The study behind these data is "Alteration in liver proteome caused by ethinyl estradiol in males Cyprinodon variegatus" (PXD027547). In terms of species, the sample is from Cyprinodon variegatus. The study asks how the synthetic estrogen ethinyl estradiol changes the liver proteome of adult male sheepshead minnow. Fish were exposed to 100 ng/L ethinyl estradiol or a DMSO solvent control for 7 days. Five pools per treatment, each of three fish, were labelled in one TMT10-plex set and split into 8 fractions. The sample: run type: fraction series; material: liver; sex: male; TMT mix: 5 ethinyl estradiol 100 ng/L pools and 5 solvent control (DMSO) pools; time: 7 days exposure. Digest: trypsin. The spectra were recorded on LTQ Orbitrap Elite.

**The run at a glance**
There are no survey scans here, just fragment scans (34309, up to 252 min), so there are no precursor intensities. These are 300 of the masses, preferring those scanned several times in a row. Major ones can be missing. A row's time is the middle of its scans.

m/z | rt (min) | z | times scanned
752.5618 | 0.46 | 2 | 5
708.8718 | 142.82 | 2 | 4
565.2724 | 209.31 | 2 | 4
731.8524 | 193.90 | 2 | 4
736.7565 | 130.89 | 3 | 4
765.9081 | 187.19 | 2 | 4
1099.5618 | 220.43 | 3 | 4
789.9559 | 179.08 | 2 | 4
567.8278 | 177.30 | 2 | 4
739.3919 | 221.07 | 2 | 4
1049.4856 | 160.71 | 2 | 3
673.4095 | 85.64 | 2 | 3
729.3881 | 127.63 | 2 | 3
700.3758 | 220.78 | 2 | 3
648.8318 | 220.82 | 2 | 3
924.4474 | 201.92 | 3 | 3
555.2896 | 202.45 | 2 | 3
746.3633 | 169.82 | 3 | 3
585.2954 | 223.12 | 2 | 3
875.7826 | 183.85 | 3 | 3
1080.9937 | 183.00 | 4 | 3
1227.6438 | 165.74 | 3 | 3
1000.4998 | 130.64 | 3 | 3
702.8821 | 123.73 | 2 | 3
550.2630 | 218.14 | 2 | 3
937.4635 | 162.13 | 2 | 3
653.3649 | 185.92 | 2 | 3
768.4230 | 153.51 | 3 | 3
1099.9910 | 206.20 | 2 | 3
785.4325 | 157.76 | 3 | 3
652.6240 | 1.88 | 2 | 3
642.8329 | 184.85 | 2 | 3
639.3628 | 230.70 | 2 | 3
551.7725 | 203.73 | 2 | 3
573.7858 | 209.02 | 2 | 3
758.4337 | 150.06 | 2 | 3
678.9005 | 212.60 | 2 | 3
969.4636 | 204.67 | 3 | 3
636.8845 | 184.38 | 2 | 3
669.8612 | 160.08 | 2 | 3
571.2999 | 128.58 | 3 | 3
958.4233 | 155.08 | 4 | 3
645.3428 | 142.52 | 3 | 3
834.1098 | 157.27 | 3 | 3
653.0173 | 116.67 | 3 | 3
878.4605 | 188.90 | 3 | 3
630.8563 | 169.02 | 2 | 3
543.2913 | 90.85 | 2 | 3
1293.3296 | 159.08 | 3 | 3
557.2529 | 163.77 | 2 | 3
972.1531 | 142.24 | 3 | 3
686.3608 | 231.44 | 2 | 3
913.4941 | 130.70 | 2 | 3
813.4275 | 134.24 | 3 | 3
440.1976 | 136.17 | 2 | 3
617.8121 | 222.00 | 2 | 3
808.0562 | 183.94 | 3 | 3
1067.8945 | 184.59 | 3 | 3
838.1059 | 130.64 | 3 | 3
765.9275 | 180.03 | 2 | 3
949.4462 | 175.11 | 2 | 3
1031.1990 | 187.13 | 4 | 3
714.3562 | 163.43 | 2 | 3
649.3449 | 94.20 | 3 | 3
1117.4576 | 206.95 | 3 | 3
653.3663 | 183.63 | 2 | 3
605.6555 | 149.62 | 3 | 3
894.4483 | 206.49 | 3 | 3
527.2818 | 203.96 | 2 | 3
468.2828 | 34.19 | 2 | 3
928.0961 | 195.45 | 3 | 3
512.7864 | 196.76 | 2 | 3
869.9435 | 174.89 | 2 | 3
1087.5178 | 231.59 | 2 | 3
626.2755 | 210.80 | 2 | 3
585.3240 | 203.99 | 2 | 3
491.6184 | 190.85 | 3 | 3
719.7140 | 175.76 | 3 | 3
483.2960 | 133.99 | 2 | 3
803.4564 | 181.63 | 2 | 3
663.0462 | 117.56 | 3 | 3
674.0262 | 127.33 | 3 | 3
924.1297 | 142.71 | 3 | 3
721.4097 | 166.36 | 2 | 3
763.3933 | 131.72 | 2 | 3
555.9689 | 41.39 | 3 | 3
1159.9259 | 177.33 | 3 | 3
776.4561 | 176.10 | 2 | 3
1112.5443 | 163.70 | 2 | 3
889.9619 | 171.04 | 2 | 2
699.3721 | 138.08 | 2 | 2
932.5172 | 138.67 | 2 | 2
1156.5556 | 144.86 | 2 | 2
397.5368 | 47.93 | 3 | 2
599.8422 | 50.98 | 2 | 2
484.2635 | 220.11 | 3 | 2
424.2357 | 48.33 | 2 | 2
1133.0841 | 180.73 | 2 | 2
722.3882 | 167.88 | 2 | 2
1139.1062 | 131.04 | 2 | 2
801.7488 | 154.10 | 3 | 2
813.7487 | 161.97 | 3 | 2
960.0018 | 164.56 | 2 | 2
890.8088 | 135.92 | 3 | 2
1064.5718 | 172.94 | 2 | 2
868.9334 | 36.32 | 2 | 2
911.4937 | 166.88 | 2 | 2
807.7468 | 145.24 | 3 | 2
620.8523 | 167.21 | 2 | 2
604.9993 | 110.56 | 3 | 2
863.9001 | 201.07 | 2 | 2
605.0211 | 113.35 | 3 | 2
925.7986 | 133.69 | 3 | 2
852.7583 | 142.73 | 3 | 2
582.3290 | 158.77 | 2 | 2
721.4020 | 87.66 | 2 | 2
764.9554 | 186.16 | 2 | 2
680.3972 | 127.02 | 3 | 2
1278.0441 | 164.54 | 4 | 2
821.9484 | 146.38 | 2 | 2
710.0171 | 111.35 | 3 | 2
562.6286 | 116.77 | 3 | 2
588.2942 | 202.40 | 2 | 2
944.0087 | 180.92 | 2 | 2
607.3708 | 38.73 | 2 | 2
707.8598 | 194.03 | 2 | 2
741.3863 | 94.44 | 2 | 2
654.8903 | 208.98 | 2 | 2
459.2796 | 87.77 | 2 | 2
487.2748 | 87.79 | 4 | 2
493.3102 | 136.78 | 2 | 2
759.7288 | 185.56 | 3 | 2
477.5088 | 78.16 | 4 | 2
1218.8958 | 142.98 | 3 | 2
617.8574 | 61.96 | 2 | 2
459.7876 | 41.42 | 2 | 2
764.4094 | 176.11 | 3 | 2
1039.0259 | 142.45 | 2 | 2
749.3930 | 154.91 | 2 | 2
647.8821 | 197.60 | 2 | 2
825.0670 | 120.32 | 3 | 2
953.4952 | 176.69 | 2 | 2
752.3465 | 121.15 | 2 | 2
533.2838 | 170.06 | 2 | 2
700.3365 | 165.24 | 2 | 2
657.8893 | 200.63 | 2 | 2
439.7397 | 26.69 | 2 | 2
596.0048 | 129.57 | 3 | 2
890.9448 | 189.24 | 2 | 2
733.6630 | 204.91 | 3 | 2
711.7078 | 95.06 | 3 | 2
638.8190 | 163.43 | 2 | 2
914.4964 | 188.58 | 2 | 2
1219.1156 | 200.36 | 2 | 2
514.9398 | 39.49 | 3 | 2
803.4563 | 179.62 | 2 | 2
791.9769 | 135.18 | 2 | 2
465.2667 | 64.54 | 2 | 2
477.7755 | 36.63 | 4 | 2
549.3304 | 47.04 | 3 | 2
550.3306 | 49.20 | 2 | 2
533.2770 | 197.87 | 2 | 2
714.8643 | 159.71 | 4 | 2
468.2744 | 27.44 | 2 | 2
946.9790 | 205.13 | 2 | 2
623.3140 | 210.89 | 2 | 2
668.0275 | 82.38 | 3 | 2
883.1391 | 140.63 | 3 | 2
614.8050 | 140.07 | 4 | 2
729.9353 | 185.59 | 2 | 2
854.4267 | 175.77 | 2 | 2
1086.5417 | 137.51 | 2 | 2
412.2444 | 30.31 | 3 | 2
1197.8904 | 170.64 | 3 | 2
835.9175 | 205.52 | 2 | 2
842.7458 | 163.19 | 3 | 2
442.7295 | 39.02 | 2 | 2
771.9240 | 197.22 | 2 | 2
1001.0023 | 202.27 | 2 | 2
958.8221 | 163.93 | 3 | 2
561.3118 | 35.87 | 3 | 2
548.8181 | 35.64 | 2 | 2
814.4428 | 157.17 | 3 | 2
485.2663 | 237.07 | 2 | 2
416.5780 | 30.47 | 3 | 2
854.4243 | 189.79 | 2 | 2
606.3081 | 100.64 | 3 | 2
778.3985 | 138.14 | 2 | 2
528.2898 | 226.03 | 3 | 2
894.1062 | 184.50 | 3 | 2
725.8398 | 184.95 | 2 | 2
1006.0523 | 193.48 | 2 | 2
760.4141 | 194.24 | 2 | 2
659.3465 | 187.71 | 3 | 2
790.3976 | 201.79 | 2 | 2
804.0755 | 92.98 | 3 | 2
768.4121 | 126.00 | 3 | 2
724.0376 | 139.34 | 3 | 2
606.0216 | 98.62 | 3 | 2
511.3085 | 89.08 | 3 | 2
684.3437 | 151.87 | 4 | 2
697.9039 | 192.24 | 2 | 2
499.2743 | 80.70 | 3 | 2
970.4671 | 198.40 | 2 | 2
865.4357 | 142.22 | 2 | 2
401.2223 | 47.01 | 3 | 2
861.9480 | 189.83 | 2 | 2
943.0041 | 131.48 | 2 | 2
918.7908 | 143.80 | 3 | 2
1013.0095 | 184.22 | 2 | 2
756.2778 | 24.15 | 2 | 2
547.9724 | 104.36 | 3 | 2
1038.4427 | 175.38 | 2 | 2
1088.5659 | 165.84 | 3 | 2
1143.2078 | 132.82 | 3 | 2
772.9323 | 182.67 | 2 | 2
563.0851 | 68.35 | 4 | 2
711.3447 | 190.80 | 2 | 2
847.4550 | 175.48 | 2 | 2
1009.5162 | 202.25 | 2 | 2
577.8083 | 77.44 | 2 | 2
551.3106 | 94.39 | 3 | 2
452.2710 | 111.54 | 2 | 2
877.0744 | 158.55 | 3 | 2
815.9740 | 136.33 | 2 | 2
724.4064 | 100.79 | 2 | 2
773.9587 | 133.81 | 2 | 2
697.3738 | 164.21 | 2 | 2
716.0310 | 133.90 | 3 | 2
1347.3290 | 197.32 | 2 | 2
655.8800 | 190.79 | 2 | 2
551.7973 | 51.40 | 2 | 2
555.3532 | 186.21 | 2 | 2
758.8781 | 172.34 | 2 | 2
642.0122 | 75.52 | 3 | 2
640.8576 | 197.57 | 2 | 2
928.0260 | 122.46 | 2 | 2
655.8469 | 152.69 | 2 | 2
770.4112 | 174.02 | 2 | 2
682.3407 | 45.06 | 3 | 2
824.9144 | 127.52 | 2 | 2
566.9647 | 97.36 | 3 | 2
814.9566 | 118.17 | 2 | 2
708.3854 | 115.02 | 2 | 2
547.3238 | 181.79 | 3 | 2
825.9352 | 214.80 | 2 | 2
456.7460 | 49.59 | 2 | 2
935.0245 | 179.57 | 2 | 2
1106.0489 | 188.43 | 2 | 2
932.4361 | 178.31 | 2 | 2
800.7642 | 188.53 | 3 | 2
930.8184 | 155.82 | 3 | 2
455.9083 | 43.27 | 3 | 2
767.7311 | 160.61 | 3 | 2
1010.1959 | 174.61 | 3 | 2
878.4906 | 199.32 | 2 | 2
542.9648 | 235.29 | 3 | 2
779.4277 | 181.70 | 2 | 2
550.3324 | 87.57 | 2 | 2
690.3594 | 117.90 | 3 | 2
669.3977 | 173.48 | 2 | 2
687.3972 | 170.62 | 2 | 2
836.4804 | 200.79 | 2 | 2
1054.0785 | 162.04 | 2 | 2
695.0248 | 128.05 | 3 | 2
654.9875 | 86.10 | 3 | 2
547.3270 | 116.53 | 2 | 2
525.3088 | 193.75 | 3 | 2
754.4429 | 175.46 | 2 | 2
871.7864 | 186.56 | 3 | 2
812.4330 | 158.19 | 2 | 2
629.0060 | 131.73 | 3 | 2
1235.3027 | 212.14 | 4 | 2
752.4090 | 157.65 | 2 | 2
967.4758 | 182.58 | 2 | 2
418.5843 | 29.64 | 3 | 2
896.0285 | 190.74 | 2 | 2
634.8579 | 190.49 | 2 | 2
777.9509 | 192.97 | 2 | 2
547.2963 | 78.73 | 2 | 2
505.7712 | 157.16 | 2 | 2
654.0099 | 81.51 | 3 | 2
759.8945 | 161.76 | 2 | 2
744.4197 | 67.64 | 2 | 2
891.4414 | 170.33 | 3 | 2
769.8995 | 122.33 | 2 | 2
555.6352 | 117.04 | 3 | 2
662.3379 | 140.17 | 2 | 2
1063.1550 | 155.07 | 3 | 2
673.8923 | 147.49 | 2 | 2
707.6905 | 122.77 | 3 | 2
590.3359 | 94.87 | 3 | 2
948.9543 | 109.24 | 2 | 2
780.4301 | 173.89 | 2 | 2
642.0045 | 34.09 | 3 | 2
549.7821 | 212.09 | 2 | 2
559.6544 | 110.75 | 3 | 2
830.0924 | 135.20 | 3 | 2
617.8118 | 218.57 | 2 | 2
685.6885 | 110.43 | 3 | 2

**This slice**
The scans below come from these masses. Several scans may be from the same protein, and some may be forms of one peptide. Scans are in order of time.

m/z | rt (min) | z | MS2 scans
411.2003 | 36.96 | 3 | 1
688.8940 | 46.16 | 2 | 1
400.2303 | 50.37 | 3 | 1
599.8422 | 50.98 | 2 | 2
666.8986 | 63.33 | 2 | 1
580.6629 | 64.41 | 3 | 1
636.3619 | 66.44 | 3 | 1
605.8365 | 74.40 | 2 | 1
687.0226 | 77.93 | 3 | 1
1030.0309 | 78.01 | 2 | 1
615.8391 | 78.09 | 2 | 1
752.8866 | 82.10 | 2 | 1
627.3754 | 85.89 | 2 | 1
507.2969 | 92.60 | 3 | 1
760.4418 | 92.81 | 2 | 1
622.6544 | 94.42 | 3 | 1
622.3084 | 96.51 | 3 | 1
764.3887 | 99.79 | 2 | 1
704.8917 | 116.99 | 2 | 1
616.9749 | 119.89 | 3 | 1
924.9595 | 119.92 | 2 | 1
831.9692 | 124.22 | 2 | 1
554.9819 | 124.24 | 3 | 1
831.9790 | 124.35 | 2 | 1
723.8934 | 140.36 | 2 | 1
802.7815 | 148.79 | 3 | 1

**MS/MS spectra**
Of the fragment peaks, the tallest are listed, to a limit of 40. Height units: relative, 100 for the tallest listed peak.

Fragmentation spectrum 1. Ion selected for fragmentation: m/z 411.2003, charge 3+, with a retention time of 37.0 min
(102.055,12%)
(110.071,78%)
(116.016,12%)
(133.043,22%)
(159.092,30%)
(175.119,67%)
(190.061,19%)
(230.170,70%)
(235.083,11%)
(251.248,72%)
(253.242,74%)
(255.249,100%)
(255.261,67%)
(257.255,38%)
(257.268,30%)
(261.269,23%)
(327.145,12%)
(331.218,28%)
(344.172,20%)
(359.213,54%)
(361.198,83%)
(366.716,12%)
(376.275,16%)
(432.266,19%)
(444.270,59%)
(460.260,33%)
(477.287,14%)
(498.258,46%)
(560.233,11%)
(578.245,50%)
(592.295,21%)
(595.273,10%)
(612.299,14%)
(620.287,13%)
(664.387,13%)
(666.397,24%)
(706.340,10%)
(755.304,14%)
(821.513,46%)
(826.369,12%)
Ranking:
1. (tmt)-ETC(cam)NHWR | 99%
From: Alpha-galactosidase (A0A3Q2CEZ1)
Interpreted peaks: 102.055: E immonium | 110.071: H immonium | 133.043: C(cam) immonium | 159.092: W immonium | 175.119: y1 | 230.170: cleaved tag | 331.218: a1 | 344.172: y2-17 | 359.213: b1 | 361.198: y2 | 432.266: a2 | 460.260: b2 | 498.258: y3 | 592.295: a3 | 595.273: y4-17 | 612.299: y4 | 620.287: b3 | 755.304: y5-17

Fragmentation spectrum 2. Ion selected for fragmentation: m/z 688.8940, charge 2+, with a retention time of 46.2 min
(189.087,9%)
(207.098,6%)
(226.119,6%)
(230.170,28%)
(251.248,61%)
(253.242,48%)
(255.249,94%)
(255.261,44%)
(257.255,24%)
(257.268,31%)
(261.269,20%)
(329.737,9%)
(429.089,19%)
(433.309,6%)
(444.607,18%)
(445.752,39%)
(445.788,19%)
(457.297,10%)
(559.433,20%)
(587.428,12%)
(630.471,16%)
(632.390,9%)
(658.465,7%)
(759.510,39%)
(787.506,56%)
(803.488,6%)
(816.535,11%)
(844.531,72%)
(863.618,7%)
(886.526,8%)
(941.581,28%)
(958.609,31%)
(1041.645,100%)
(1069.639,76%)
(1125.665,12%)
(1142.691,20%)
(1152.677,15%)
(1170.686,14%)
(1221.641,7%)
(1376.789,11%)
Ranking:
1. (tmt)-K(tmt)AEGPQTST | 99%
From: Lysine--tRNA ligase (A0A3Q2DCB8)
Interpreted peaks: 189.087: y2-18 | 207.098: y2 | 230.170: cleaved tag | 559.433: a1 | 587.428: b1 | 630.471: a2 | 658.465: b2 | 759.510: a3 | 787.506: b3 | 816.535: a4 | 844.531: b4 | 941.581: b5 | 1041.645: a6 | 1069.639: b6 | 1142.691: a7 | 1152.677: b7-18 | 1170.686: b7

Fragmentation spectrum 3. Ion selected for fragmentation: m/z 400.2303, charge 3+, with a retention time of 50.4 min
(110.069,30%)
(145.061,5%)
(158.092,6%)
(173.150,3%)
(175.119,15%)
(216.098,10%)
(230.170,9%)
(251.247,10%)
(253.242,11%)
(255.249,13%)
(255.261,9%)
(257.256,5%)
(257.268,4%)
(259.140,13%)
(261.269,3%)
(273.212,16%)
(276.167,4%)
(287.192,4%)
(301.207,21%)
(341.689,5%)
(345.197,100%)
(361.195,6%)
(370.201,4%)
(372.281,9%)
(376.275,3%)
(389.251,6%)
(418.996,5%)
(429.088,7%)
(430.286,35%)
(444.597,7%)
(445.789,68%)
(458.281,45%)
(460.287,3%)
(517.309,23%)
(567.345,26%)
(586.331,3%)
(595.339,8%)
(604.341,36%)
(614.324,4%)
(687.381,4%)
Ranking:
1. (tmt)-DLHSGALTR | 99%
From: 2-oxo-4-hydroxy-4-carboxy-5-ureidoimidazoline decarboxylase (A0A3Q2CLX0)
Interpreted peaks: 145.061: internal-SG | 158.092: y1-17 | 175.119: y1 | 216.098: internal-SGA | 230.170: cleaved tag | 259.140: y2-17 | 276.167: y2 | 341.689: b4^2 | 345.197: b1 | 361.195: b5-18^2 | 370.201: b5^2 | 389.251: y3 | 430.286: a2 | 458.281: b2 | 460.287: y4 | 517.309: y5 | 567.345: a3 | 586.331: y6-18 | 595.339: b3 | 604.341: y6

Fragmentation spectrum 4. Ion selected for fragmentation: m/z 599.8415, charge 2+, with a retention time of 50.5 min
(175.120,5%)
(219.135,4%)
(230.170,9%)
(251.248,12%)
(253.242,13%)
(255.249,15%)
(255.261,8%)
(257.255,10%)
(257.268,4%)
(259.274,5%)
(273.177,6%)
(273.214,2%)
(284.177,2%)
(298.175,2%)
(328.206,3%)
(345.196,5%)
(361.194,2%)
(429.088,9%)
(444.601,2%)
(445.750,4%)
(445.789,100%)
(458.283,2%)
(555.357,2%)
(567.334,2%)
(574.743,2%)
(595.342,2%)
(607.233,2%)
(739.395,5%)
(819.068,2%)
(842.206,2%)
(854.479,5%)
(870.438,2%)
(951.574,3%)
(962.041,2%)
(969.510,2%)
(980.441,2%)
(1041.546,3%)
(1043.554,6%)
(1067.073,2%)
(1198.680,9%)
The same neutral mass as scan 3, at another charge and at about the same time. The peaks in common include scan 3's b1, b2, b3 and y1.
Ranking:
1. (tmt)-DLHSGALTR | 90%
From: 2-oxo-4-hydroxy-4-carboxy-5-ureidoimidazoline decarboxylase (A0A3Q2CLX0)
Interpreted peaks: 175.120: y1 | 230.170: cleaved tag | 345.196: b1 | 361.194: b5-18^2 | 458.283: b2 | 595.342: b3 | 739.395: b5 | 854.479: y8 | 1198.680: precursor

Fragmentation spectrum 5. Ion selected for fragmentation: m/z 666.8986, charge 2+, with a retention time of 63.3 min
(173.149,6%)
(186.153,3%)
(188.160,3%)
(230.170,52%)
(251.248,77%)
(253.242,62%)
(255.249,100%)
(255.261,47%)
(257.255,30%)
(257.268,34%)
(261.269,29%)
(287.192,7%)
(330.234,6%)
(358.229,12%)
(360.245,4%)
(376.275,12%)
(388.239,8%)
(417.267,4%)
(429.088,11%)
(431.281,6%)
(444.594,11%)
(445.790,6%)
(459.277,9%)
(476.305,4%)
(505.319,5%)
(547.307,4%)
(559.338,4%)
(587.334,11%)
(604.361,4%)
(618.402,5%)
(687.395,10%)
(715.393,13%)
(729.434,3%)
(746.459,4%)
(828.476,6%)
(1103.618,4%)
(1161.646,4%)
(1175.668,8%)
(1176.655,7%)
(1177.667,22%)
Ranking:
1. (tmt)-GTAQQLEK(tmt) | 90%
From: Far upstream element (FUSE) binding protein 3 (A0A3Q2GME0)
Interpreted peaks: 230.170: cleaved tag | 287.192: b1 | 360.245: a2 | 376.275: y1 | 388.239: b2 | 431.281: a3 | 459.277: b3 | 505.319: y2 | 559.338: a4 | 587.334: b4 | 618.402: y3 | 687.395: a5 | 715.393: b5 | 729.434: y4-17 | 746.459: y4 | 828.476: b6

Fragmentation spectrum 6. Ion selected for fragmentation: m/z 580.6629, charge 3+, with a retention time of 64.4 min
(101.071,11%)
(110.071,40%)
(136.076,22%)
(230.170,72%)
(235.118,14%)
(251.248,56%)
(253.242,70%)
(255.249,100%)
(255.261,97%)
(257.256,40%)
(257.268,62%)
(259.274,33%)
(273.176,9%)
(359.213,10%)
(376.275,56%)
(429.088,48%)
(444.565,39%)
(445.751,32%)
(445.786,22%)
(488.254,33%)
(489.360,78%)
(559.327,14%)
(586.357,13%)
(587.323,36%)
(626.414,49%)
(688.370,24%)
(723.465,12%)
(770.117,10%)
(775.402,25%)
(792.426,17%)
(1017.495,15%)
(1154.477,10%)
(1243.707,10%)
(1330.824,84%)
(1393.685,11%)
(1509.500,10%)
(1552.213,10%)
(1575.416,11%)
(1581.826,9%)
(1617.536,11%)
Ranking:
1. (tmt)-EEVTSQNPHLK(tmt) | 99%
From: GrpE protein homolog (A0A3Q2D0Z2)
Interpreted peaks: 101.071: Q immonium | 110.071: H immonium | 230.170: cleaved tag | 359.213: b1 | 376.275: y1 | 488.254: b2 | 489.360: y2 | 559.327: a3 | 587.323: b3 | 626.414: y3 | 688.370: b4 | 723.465: y4 | 775.402: b5 | 1017.495: b7

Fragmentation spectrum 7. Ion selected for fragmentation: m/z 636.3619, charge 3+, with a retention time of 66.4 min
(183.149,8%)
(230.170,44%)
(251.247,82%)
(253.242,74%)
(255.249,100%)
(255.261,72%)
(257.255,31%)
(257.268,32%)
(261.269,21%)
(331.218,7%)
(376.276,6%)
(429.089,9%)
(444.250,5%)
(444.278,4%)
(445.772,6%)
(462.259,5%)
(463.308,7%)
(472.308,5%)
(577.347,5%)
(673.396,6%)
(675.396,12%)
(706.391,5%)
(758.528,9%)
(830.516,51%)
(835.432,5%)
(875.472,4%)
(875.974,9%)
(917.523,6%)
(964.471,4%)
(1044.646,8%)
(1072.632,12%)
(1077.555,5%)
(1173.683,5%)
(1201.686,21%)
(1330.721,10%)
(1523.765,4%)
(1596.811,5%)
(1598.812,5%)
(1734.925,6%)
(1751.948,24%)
Ranking:
1. (tmt)-GK(tmt)ADLEEENSK(tmt) | 99%
From: Pre-B-cell leukemia homeobox interacting protein 1a (A0A3Q2G0D5)
Interpreted peaks: 230.170: cleaved tag | 376.276: y1 | 463.308: y2 | 472.308: b5^2 | 577.347: y3 | 706.391: y4 | 830.516: b4 | 835.432: y5 | 964.471: y6 | 1044.646: a6 | 1072.632: b6 | 1077.555: y7 | 1173.683: a7 | 1201.686: b7 | 1330.721: b8

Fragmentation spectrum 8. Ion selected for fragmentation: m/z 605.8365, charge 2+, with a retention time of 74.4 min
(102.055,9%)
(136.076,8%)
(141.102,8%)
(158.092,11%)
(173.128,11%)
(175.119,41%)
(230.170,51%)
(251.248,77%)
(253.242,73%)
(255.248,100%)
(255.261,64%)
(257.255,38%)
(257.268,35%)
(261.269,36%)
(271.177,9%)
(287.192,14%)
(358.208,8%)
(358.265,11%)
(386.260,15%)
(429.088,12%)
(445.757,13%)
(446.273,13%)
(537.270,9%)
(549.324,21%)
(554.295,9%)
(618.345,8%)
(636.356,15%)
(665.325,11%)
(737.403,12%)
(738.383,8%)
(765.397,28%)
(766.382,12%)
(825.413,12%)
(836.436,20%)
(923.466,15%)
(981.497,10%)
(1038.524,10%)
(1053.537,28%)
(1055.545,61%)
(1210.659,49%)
Ranking:
1. (tmt)-GVYSEASLR | 99%
From: MICOS complex subunit MIC60 (A0A3Q2DCU4)
Interpreted peaks: 102.055: E immonium | 136.076: Y immonium | 158.092: y1-17 | 175.119: y1 | 230.170: cleaved tag | 271.177: y2-17 | 287.192: b1 | 358.208: y3-17 | 358.265: a2 | 386.260: b2 | 446.273: y4 | 549.324: b3 | 618.345: b4-18 | 636.356: b4 | 737.403: a5 | 765.397: b5 | 825.413: y7 | 836.436: b6 | 923.466: b7 | 1210.659: precursor

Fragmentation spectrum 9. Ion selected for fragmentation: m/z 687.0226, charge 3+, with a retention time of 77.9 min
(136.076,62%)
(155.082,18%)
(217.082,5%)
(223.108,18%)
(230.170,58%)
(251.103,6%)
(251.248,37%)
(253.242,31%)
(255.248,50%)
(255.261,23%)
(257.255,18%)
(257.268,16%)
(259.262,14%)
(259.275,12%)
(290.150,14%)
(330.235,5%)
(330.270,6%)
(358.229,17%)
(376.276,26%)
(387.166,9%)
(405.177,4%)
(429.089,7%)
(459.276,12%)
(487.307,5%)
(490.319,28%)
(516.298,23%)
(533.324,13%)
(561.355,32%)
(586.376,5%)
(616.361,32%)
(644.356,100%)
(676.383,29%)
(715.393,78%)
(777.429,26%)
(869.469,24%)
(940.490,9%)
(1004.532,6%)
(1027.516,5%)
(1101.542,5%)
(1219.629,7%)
Ranking:
1. (tmt)-QTGQAPGYSYTDANK(tmt) | 99%
From: Cytochrome c, somatic b (A0A3Q2CAD7)
Interpreted peaks: 136.076: Y immonium | 155.082: internal-PG | 217.082: internal-TD | 223.108: internal-YS-28 | 230.170: cleaved tag | 251.103: internal-YS | 330.235: a1 | 358.229: b1 | 376.276: y1 | 405.177: internal-PGYS | 459.276: b2 | 490.319: y2 | 516.298: b3 | 561.355: y3 | 616.361: a4 | 644.356: b4 | 676.383: y4 | 715.393: b5 | 777.429: y5 | 869.469: b7 | 940.490: y6 | 1027.516: y7 | 1101.542: b9-18

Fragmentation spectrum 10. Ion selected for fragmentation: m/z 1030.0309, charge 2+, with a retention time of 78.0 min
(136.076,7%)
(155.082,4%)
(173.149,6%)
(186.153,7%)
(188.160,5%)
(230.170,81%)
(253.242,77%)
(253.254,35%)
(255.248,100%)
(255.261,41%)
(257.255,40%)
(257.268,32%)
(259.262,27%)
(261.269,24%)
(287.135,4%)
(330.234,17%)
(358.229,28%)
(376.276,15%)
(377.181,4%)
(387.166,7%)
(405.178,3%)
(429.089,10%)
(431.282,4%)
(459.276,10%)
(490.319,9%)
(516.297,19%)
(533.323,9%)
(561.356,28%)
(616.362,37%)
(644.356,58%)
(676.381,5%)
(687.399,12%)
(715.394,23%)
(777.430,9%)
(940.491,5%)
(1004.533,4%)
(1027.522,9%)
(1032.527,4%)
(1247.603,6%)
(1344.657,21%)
The same neutral mass as scan 9, in a different charge state and at about the same time. Shared peaks include scan 9's b5, y1, y2, y3, y4, y5, y6 and y7.
Ranking:
1. (tmt)-QTGQAPGYSYTDANK(tmt) | 99%
From: Cytochrome c, somatic b (A0A3Q2CAD7)
Interpreted peaks: 136.076: Y immonium | 230.170: cleaved tag | 287.135: internal-TGQ | 330.234: a1 | 358.229: b1 | 376.276: y1 | 405.178: internal-PGYS | 431.282: a2 | 459.276: b2 | 490.319: y2 | 516.297: b3 | 561.356: y3 | 616.362: a4 | 644.356: b4 | 676.381: y4 | 687.399: a5 | 715.394: b5 | 777.430: y5 | 940.491: y6 | 1004.533: a8 | 1027.522: y7 | 1032.527: b8 | 1247.603: y9 | 1344.657: y10

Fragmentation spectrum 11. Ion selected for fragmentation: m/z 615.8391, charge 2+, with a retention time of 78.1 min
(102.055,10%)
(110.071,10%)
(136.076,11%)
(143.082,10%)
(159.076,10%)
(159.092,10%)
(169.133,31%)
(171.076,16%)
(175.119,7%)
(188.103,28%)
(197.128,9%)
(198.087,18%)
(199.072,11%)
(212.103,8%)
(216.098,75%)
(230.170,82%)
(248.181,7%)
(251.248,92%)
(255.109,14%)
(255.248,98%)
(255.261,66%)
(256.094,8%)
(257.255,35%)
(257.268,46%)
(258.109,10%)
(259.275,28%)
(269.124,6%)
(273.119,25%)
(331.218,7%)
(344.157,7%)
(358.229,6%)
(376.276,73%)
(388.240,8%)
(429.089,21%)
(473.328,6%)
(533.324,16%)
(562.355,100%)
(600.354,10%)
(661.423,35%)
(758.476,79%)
Ranking:
1. NTGAEPVWK(tmt) | 99%
From: Sec1 family domain containing 1 (A0A3Q2DUM2)
Interpreted peaks: 102.055: E immonium | 159.076: internal-TG | 159.092: W immonium | 169.133: internal-PV-28 | 188.103: a2 | 197.128: internal-PV | 198.087: b2-18 | 199.072: b2-17 | 216.098: b2 | 230.170: cleaved tag | 255.109: b3-18 | 256.094: b3-17 | 258.109: internal-GAE | 273.119: b3 | 344.157: b4 | 376.276: y1 | 562.355: y2 | 661.423: y3 | 758.476: y4

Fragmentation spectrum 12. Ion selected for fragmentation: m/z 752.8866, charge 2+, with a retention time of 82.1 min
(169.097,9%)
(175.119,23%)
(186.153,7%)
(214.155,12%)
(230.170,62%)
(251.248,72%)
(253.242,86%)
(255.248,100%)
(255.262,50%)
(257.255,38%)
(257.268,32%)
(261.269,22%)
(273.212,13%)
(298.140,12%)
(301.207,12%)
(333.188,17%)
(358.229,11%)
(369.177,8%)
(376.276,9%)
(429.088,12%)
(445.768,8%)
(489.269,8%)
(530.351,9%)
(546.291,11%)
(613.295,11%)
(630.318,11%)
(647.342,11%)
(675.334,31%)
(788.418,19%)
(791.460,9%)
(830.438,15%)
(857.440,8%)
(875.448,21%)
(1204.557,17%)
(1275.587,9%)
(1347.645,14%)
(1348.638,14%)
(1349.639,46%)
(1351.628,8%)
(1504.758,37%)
Ranking:
1. (tmt)-AGMGELSPAEASR | 99%
From: 2-oxo-4-hydroxy-4-carboxy-5-ureidoimidazoline decarboxylase (A0A3Q2CLX0)
Interpreted peaks: 175.119: y1 | 230.170: cleaved tag | 273.212: a1 | 298.140: internal-PAE | 301.207: b1 | 333.188: y3 | 358.229: b2 | 369.177: internal-PAEA | 489.269: b3 | 546.291: b4 | 613.295: y6-17 | 630.318: y6 | 647.342: a5 | 675.334: b5 | 788.418: b6 | 830.438: y8 | 857.440: b7-18 | 875.448: b7 | 1204.557: y12 | 1504.758: precursor

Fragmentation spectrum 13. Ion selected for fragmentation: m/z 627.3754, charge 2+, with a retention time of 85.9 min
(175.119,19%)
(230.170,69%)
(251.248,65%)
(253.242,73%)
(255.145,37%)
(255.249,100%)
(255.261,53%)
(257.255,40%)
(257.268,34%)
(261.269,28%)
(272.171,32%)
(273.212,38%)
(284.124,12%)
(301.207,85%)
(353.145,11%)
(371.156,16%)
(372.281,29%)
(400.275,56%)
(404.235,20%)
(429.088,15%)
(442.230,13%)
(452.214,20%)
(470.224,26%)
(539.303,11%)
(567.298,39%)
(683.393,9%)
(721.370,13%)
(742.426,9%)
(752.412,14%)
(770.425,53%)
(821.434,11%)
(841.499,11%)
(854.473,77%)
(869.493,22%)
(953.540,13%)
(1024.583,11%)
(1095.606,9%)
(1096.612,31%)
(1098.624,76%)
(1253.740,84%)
Ranking:
1. (tmt)-AVPEGSVIPR | 99%
From: Nicotinamide phosphoribosyltransferase (A0A3Q2C6D6)
Interpreted peaks: 175.119: y1 | 230.170: cleaved tag | 255.145: y2-17 | 272.171: y2 | 273.212: a1 | 284.124: internal-PEG | 301.207: b1 | 371.156: internal-PEGS | 372.281: a2 | 400.275: b2 | 470.224: internal-PEGSV | 683.393: b5 | 742.426: a6 | 752.412: b6-18 | 770.425: b6 | 841.499: a7 | 854.473: y8 | 869.493: b7 | 953.540: y9 | 1253.740: precursor

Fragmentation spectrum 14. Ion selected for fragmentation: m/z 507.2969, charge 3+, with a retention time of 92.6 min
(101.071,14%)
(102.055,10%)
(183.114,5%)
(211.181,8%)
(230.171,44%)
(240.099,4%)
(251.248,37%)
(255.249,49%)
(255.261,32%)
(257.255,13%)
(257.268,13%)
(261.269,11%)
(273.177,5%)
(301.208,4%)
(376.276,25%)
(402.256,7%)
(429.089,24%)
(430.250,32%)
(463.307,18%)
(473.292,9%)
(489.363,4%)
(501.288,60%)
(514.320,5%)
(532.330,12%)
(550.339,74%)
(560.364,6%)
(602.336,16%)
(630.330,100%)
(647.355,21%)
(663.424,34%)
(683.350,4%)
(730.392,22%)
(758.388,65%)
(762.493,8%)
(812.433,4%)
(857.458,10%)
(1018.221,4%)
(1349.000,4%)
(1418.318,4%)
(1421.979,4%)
Ranking:
1. (tmt)-AEAEQVLSSK(tmt) | 99%
From: MICOS complex subunit MIC60 (A0A3Q2DCU4)
Interpreted peaks: 101.071: Q immonium | 102.055: E immonium | 230.171: cleaved tag | 301.208: b1 | 376.276: y1 | 402.256: a2 | 430.250: b2 | 463.307: y2 | 473.292: a3 | 501.288: b3 | 532.330: y3-18 | 550.339: y3 | 602.336: a4 | 630.330: b4 | 663.424: y4 | 730.392: a5 | 758.388: b5 | 762.493: y5 | 857.458: b6

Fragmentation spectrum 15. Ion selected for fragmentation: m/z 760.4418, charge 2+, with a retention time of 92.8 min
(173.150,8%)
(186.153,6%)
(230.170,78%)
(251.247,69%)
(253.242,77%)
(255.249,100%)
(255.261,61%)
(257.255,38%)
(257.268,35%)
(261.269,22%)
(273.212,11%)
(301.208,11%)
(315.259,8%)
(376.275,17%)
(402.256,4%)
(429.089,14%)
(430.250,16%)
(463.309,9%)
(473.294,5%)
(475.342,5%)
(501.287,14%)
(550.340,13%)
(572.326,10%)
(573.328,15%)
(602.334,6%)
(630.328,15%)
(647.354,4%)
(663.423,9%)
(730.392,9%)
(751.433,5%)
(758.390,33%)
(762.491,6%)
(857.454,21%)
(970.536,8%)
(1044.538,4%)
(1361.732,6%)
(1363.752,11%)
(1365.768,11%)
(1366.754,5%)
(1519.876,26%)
The same neutral mass as scan 14, in a different charge state and at about the same time. The peaks in common include scan 14's b4, b5, b6, y1, y2, y3, y4 and y5.
Ranking:
1. (tmt)-AEAEQVLSSK(tmt) | 99%
From: MICOS complex subunit MIC60 (A0A3Q2DCU4)
Interpreted peaks: 230.170: cleaved tag | 273.212: a1 | 301.208: b1 | 376.275: y1 | 402.256: a2 | 430.250: b2 | 463.309: y2 | 473.294: a3 | 501.287: b3 | 550.340: y3 | 602.334: a4 | 630.328: b4 | 663.423: y4 | 730.392: a5 | 751.433: precursor-18^2 | 758.390: b5 | 762.491: y5 | 857.454: b6 | 970.536: b7 | 1519.876: precursor

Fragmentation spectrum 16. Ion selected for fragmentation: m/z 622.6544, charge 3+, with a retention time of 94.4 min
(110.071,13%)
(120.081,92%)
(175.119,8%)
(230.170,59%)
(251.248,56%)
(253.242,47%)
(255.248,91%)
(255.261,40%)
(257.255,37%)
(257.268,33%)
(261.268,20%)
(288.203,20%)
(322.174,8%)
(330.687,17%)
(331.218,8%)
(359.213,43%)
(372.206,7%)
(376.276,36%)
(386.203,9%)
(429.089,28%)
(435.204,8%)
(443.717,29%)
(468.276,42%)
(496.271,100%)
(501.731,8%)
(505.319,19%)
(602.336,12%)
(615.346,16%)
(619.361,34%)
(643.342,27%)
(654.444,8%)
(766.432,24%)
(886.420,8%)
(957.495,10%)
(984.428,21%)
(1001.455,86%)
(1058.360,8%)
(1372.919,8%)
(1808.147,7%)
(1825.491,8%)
Ranking:
1. (tmt)-EHFQDDVFNEK(tmt) | 99%
From: Nicotinamide phosphoribosyltransferase (A0A3Q2C6D6)
Interpreted peaks: 110.071: H immonium | 120.081: F immonium | 230.170: cleaved tag | 322.174: b3^2 | 331.218: a1 | 359.213: b1 | 376.276: y1 | 386.203: b4^2 | 435.204: b5-17^2 | 443.717: b5^2 | 468.276: a2 | 496.271: b2 | 505.319: y2 | 602.336: y3-17 | 615.346: a3 | 619.361: y3 | 643.342: b3 | 766.432: y4 | 886.420: b5 | 984.428: b6-17 | 1001.455: b6

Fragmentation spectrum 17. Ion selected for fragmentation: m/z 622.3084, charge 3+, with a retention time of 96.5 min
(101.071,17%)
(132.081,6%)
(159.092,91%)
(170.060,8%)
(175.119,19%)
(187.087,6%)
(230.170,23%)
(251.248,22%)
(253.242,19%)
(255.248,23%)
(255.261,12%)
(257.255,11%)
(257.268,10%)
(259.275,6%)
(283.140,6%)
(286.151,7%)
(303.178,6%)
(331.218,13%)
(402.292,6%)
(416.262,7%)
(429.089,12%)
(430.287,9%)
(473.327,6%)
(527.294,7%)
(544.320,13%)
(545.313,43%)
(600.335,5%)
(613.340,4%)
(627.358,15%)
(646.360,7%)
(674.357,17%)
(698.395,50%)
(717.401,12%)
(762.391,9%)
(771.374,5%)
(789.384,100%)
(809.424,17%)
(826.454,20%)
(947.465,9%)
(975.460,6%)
Ranking:
1. (tmt)-TVDEDWQAM(ox)QLQR | 99%
From: Cytochrome c oxidase subunit 4 (A0A3Q2GGP2)
Interpreted peaks: 101.071: Q immonium | 159.092: W immonium | 175.119: y1 | 230.170: cleaved tag | 286.151: y2-17 | 303.178: y2 | 331.218: b1 | 402.292: a2 | 416.262: y3 | 430.287: b2 | 544.320: y4 | 545.313: b3 | 627.358: y5-64 | 646.360: a4 | 674.357: b4 | 698.395: y6-64 | 762.391: y6 | 771.374: b5-18 | 789.384: b5 | 826.454: y7-64 | 947.465: a6 | 975.460: b6

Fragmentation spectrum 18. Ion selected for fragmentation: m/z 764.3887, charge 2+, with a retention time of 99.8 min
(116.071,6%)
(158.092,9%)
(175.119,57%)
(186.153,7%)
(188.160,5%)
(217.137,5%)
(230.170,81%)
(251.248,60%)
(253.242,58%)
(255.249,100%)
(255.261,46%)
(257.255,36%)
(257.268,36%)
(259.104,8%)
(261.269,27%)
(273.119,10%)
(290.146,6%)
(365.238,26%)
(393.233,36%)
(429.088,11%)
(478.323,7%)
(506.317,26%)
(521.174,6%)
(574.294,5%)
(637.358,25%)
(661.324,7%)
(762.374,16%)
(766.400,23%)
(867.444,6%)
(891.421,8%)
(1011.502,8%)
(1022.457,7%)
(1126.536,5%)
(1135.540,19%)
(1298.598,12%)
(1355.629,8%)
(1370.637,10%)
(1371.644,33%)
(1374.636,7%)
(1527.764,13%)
Ranking:
1. (tmt)-YLMETSGNLDR | 99%
From: Nicotinamide phosphoribosyltransferase (A0A3Q2C6D6)
Interpreted peaks: 158.092: y1-17 | 175.119: y1 | 230.170: cleaved tag | 259.104: internal-SGN | 273.119: y2-17 | 290.146: y2 | 365.238: a1 | 393.233: b1 | 478.323: a2 | 506.317: b2 | 574.294: y5 | 637.358: b3 | 661.324: y6 | 762.374: y7 | 766.400: b4 | 867.444: b5 | 891.421: y8 | 1011.502: b7 | 1022.457: y9 | 1135.540: y10 | 1527.764: precursor

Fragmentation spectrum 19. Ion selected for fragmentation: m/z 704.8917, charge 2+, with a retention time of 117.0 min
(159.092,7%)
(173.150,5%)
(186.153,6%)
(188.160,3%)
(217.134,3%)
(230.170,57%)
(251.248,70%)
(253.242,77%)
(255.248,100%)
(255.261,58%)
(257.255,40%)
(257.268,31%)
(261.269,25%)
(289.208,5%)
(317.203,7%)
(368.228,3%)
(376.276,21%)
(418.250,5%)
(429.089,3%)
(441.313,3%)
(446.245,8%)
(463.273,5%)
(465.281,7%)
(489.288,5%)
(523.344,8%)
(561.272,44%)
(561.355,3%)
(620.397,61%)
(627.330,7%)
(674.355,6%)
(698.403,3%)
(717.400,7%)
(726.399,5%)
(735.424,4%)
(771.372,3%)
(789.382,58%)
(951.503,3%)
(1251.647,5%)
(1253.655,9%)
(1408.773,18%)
Ranking:
1. (tmt)-SEDLDPFK(tmt) | 99%
From: MICOS complex subunit MIC60 (A0A3Q2DCU4)
Interpreted peaks: 230.170: cleaved tag | 289.208: a1 | 317.203: b1 | 376.276: y1 | 418.250: a2 | 446.245: b2 | 523.344: y2 | 561.272: b3 | 620.397: y3 | 674.355: b4 | 735.424: y4 | 771.372: b5-18 | 789.382: b5 | 1408.773: precursor

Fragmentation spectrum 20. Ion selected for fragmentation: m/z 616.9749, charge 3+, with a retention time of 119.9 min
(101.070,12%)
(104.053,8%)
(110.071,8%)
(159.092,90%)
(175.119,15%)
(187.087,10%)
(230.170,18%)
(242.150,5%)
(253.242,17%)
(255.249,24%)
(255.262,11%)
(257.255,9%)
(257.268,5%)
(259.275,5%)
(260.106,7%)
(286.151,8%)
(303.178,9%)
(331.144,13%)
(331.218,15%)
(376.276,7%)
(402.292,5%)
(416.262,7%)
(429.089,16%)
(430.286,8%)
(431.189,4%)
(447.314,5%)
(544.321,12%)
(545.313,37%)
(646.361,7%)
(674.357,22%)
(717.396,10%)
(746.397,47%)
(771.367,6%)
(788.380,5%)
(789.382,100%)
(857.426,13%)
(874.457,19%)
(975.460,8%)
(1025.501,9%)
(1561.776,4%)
Against scan 17, the neutral mass is about 16.00 Da lighter. Recurring here: that scan's b3, b4, b5, b6, y1, y2, y3 and y4. Shifted by that mass: that scan's y6 to 746.397.
Ranking:
1. (tmt)-TVDEDWQAMQLQR | 99%
From: Cytochrome c oxidase subunit 4 (A0A3Q2GGP2)
Interpreted peaks: 101.070: Q immonium | 104.053: M immonium | 159.092: W immonium | 175.119: y1 | 230.170: cleaved tag | 242.150: internal-QL | 260.106: internal-MQ | 286.151: y2-17 | 303.178: y2 | 331.144: internal-QAM | 331.218: b1 | 402.292: a2 | 416.262: y3 | 430.286: b2 | 544.321: y4 | 545.313: b3 | 646.361: a4 | 674.357: b4 | 746.397: y6 | 771.367: b5-18 | 789.382: b5 | 857.426: y7-17 | 874.457: y7 | 975.460: b6

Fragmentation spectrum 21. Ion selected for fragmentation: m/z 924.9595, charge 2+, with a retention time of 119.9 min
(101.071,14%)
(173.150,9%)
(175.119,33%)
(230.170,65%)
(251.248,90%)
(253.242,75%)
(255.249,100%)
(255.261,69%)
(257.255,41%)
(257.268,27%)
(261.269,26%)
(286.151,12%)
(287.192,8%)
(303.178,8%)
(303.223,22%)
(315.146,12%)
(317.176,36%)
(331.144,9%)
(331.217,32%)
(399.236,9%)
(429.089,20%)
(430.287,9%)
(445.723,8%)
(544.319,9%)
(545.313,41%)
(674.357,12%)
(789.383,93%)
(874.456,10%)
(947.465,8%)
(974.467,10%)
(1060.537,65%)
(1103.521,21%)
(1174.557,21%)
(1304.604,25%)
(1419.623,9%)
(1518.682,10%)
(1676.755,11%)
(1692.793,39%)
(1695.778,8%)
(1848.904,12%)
The same neutral mass as scan 20, at another charge and at about the same time. The peaks in common include scan 20's b2, b3, b4, b5, y1, y2, y4 and y7.
Ranking:
1. (tmt)-TVDEDWQAMQLQR | 99%
From: Cytochrome c oxidase subunit 4 (A0A3Q2GGP2)
Interpreted peaks: 101.071: Q immonium | 175.119: y1 | 230.170: cleaved tag | 286.151: y2-17 | 303.178: y2 | 303.223: a1 | 331.144: internal-QAM | 331.217: b1 | 399.236: y3-17 | 430.287: b2 | 544.319: y4 | 545.313: b3 | 674.357: b4 | 789.383: b5 | 874.456: y7 | 1060.537: y8 | 1103.521: b7 | 1174.557: b8 | 1304.604: y10 | 1419.623: y11 | 1848.904: precursor

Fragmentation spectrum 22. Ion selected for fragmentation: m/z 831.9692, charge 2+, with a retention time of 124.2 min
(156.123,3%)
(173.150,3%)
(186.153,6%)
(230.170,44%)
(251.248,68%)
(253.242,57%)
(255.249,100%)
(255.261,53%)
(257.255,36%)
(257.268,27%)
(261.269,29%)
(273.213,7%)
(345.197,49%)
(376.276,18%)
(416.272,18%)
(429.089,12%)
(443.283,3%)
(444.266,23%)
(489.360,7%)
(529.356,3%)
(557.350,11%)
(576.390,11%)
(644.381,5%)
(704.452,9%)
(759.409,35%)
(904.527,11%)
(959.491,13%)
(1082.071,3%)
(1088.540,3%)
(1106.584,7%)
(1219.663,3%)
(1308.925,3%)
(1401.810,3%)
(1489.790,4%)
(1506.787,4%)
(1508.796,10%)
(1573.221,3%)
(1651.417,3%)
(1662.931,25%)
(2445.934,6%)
Ranking:
1. (tmt)-DVLSDAEQSLK(tmt) | 99%
From: Cytochrome c oxidase subunit 4 (A0A3Q2GGP2)
Interpreted peaks: 230.170: cleaved tag | 345.197: b1 | 376.276: y1 | 416.272: a2 | 444.266: b2 | 489.360: y2 | 529.356: a3 | 557.350: b3 | 576.390: y3 | 644.381: b4 | 704.452: y4 | 759.409: b5 | 904.527: y6 | 959.491: b7 | 1106.584: y8 | 1219.663: y9 | 1662.931: precursor

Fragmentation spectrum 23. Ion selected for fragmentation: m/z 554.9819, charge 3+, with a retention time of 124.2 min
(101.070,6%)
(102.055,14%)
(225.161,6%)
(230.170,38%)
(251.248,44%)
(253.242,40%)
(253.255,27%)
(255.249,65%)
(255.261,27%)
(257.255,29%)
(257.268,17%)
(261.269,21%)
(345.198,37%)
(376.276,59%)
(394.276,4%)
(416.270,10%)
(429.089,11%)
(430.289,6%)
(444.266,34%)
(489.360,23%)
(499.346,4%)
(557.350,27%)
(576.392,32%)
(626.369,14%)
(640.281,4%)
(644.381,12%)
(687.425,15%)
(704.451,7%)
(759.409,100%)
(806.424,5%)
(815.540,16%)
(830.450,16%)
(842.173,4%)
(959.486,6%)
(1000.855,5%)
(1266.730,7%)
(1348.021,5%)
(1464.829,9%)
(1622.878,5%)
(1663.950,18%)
The same neutral mass as scan 22, in a different charge state and at about the same time. Recurring here: that scan's b3, b4, b5, b7, y1, y2, y3 and y4.
Ranking:
1. (tmt)-DVLSDAEQSLK(tmt) | 99%
From: Cytochrome c oxidase subunit 4 (A0A3Q2GGP2)
Interpreted peaks: 101.070: Q immonium | 102.055: E immonium | 230.170: cleaved tag | 345.198: b1 | 376.276: y1 | 416.270: a2 | 444.266: b2 | 489.360: y2 | 557.350: b3 | 576.392: y3 | 626.369: b4-18 | 644.381: b4 | 687.425: y4-17 | 704.451: y4 | 759.409: b5 | 830.450: b6 | 959.486: b7

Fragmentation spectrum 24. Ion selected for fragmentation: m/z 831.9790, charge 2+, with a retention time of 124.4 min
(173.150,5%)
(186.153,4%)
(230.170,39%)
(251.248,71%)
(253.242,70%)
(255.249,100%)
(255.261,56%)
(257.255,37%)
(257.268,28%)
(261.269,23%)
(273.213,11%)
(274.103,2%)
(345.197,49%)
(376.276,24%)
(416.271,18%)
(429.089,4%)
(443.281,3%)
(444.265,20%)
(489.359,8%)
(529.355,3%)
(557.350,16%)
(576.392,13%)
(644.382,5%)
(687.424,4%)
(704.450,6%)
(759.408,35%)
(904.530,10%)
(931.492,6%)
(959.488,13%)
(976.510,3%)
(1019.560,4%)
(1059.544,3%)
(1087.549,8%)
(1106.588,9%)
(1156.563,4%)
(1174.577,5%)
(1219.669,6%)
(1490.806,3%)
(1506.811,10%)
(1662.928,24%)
Same neutral mass as scan 23, in a different charge state and at about the same time. The peaks in common include that scan's b3, b4, b5, b7, y1, y2, y3 and y4.
Ranking:
1. (tmt)-DVLSDAEQSLK(tmt) | 90%
From: Cytochrome c oxidase subunit 4 (A0A3Q2GGP2)
Interpreted peaks: 230.170: cleaved tag | 274.103: internal-SDA | 345.197: b1 | 376.276: y1 | 416.271: a2 | 444.265: b2 | 489.359: y2 | 529.355: a3 | 557.350: b3 | 576.392: y3 | 644.382: b4 | 687.424: y4-17 | 704.450: y4 | 759.408: b5 | 904.530: y6 | 931.492: a7 | 959.488: b7 | 1019.560: y7 | 1087.549: b8 | 1106.588: y8 | 1156.563: b9-18 | 1174.577: b9 | 1219.669: y9 | 1662.928: precursor

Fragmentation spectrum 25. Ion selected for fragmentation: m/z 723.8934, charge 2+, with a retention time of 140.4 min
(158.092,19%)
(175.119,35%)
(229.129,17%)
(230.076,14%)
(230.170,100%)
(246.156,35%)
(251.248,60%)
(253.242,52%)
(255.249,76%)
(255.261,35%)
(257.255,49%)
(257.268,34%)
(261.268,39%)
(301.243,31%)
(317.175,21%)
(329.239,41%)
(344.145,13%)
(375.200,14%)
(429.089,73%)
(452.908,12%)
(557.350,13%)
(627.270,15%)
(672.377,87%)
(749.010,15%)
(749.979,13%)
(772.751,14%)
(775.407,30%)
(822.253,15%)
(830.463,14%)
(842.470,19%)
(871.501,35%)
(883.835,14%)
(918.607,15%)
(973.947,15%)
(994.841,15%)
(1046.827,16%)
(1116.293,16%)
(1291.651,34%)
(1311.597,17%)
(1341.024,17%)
Ranking:
1. (tmt)-VVEDWLTEAR | 99%
From: MICOS complex subunit MIC60 (A0A3Q2DCU4)
Interpreted peaks: 158.092: y1-17 | 175.119: y1 | 229.129: y2-17 | 230.170: cleaved tag | 246.156: y2 | 301.243: a1 | 329.239: b1 | 344.145: internal-VED | 375.200: y3 | 557.350: b3 | 672.377: b4 | 775.407: y6

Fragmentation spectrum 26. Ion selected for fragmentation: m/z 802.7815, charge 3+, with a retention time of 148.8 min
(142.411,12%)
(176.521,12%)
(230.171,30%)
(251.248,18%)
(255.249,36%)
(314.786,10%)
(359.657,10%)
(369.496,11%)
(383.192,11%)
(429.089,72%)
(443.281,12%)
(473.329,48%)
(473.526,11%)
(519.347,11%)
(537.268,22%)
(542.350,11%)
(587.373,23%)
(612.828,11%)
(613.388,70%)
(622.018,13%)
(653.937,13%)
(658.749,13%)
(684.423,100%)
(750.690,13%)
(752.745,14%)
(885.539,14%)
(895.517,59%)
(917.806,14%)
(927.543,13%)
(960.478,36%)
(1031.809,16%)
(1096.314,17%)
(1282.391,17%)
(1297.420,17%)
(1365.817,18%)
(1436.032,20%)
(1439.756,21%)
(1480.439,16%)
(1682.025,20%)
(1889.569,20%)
Ranking:
1. (tmt)-VNVAAPGGPIDLIEDENPK(tmt) | 90%
From: Guanine deaminase (A0A3Q2FQQ5)
Interpreted peaks: 230.171: cleaved tag | 383.192: internal-GPID | 443.281: b2 | 473.329: y2 | 537.268: internal-PGGPID | 542.350: b3 | 587.373: y3 | 613.388: b4 | 684.423: b5 | 895.517: b8 | 960.478: y6

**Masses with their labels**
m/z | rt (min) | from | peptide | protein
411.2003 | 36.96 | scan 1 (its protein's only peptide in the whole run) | (tmt)-ETC(cam)NHWR | Alpha-galactosidase (A0A3Q2CEZ1) (rests on one peptide)
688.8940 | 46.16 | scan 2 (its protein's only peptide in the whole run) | (tmt)-K(tmt)AEGPQTST | Lysine--tRNA ligase (A0A3Q2DCB8) (rests on one peptide)
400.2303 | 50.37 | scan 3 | (tmt)-DLHSGALTR | 2-oxo-4-hydroxy-4-carboxy-5-ureidoimidazoline decarboxylase (A0A3Q2CLX0)
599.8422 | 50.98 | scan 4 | (tmt)-DLHSGALTR | 2-oxo-4-hydroxy-4-carboxy-5-ureidoimidazoline decarboxylase (A0A3Q2CLX0)
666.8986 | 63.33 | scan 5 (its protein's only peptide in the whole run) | (tmt)-GTAQQLEK(tmt) | Far upstream element (FUSE) binding protein 3 (A0A3Q2GME0) (rests on one peptide)
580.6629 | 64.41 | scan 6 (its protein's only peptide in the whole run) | (tmt)-EEVTSQNPHLK(tmt) | GrpE protein homolog (A0A3Q2D0Z2) (rests on one peptide)
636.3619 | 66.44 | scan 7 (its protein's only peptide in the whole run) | (tmt)-GK(tmt)ADLEEENSK(tmt) | Pre-B-cell leukemia homeobox interacting protein 1a (A0A3Q2G0D5) (rests on one peptide)
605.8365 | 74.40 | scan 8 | (tmt)-GVYSEASLR | MICOS complex subunit MIC60 (A0A3Q2DCU4)
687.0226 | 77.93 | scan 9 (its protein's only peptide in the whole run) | (tmt)-QTGQAPGYSYTDANK(tmt) | Cytochrome c, somatic b (A0A3Q2CAD7) (rests on one peptide)
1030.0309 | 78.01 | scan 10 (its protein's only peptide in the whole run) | (tmt)-QTGQAPGYSYTDANK(tmt) | Cytochrome c, somatic b (A0A3Q2CAD7) (rests on one peptide)
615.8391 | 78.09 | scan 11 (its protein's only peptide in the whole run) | NTGAEPVWK(tmt) | Sec1 family domain containing 1 (A0A3Q2DUM2) (rests on one peptide)
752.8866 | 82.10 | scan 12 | (tmt)-AGMGELSPAEASR | 2-oxo-4-hydroxy-4-carboxy-5-ureidoimidazoline decarboxylase (A0A3Q2CLX0)
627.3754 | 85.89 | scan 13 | (tmt)-AVPEGSVIPR | Nicotinamide phosphoribosyltransferase (A0A3Q2C6D6)
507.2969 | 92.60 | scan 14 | (tmt)-AEAEQVLSSK(tmt) | MICOS complex subunit MIC60 (A0A3Q2DCU4)
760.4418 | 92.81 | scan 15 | (tmt)-AEAEQVLSSK(tmt) | MICOS complex subunit MIC60 (A0A3Q2DCU4)
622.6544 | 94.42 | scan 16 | (tmt)-EHFQDDVFNEK(tmt) | Nicotinamide phosphoribosyltransferase (A0A3Q2C6D6)
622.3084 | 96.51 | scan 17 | (tmt)-TVDEDWQAM(ox)QLQR | Cytochrome c oxidase subunit 4 (A0A3Q2GGP2)
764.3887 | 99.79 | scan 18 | (tmt)-YLMETSGNLDR | Nicotinamide phosphoribosyltransferase (A0A3Q2C6D6)
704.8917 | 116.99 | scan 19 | (tmt)-SEDLDPFK(tmt) | MICOS complex subunit MIC60 (A0A3Q2DCU4)
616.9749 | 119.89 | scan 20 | (tmt)-TVDEDWQAMQLQR | Cytochrome c oxidase subunit 4 (A0A3Q2GGP2)
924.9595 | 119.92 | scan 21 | (tmt)-TVDEDWQAMQLQR | Cytochrome c oxidase subunit 4 (A0A3Q2GGP2)
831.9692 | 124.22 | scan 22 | (tmt)-DVLSDAEQSLK(tmt) | Cytochrome c oxidase subunit 4 (A0A3Q2GGP2)
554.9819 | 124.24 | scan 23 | (tmt)-DVLSDAEQSLK(tmt) | Cytochrome c oxidase subunit 4 (A0A3Q2GGP2)
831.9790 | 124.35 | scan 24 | (tmt)-DVLSDAEQSLK(tmt) | Cytochrome c oxidase subunit 4 (A0A3Q2GGP2)
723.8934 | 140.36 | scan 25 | (tmt)-VVEDWLTEAR | MICOS complex subunit MIC60 (A0A3Q2DCU4)
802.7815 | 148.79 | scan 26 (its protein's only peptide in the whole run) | (tmt)-VNVAAPGGPIDLIEDENPK(tmt) | Guanine deaminase (A0A3Q2FQQ5) (rests on one peptide)

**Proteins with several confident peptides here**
- Scans 3, 4 and 12: 2 peptides of 2-oxo-4-hydroxy-4-carboxy-5-ureidoimidazoline decarboxylase (A0A3Q2CLX0). These scans cover residues 74-82 and 91-103 of its 173 residues.
- Scans 8, 14, 15, 19 and 25: 4 peptides of MICOS complex subunit MIC60 (A0A3Q2DCU4). These scans cover residues 425-434, 542-550, 600-607 and 638-647 of its 674 residues.
- Scans 13, 16 and 18: 3 peptides of Nicotinamide phosphoribosyltransferase (A0A3Q2C6D6). These scans cover residues 88-98, 117-126 and 174-184 of its 491 residues.
- Scans 17, 20, 21, 22, 23 and 24: 2 peptides of Cytochrome c oxidase subunit 4 (A0A3Q2GGP2). These scans cover residues 63-73 and 142-154 of its 178 residues.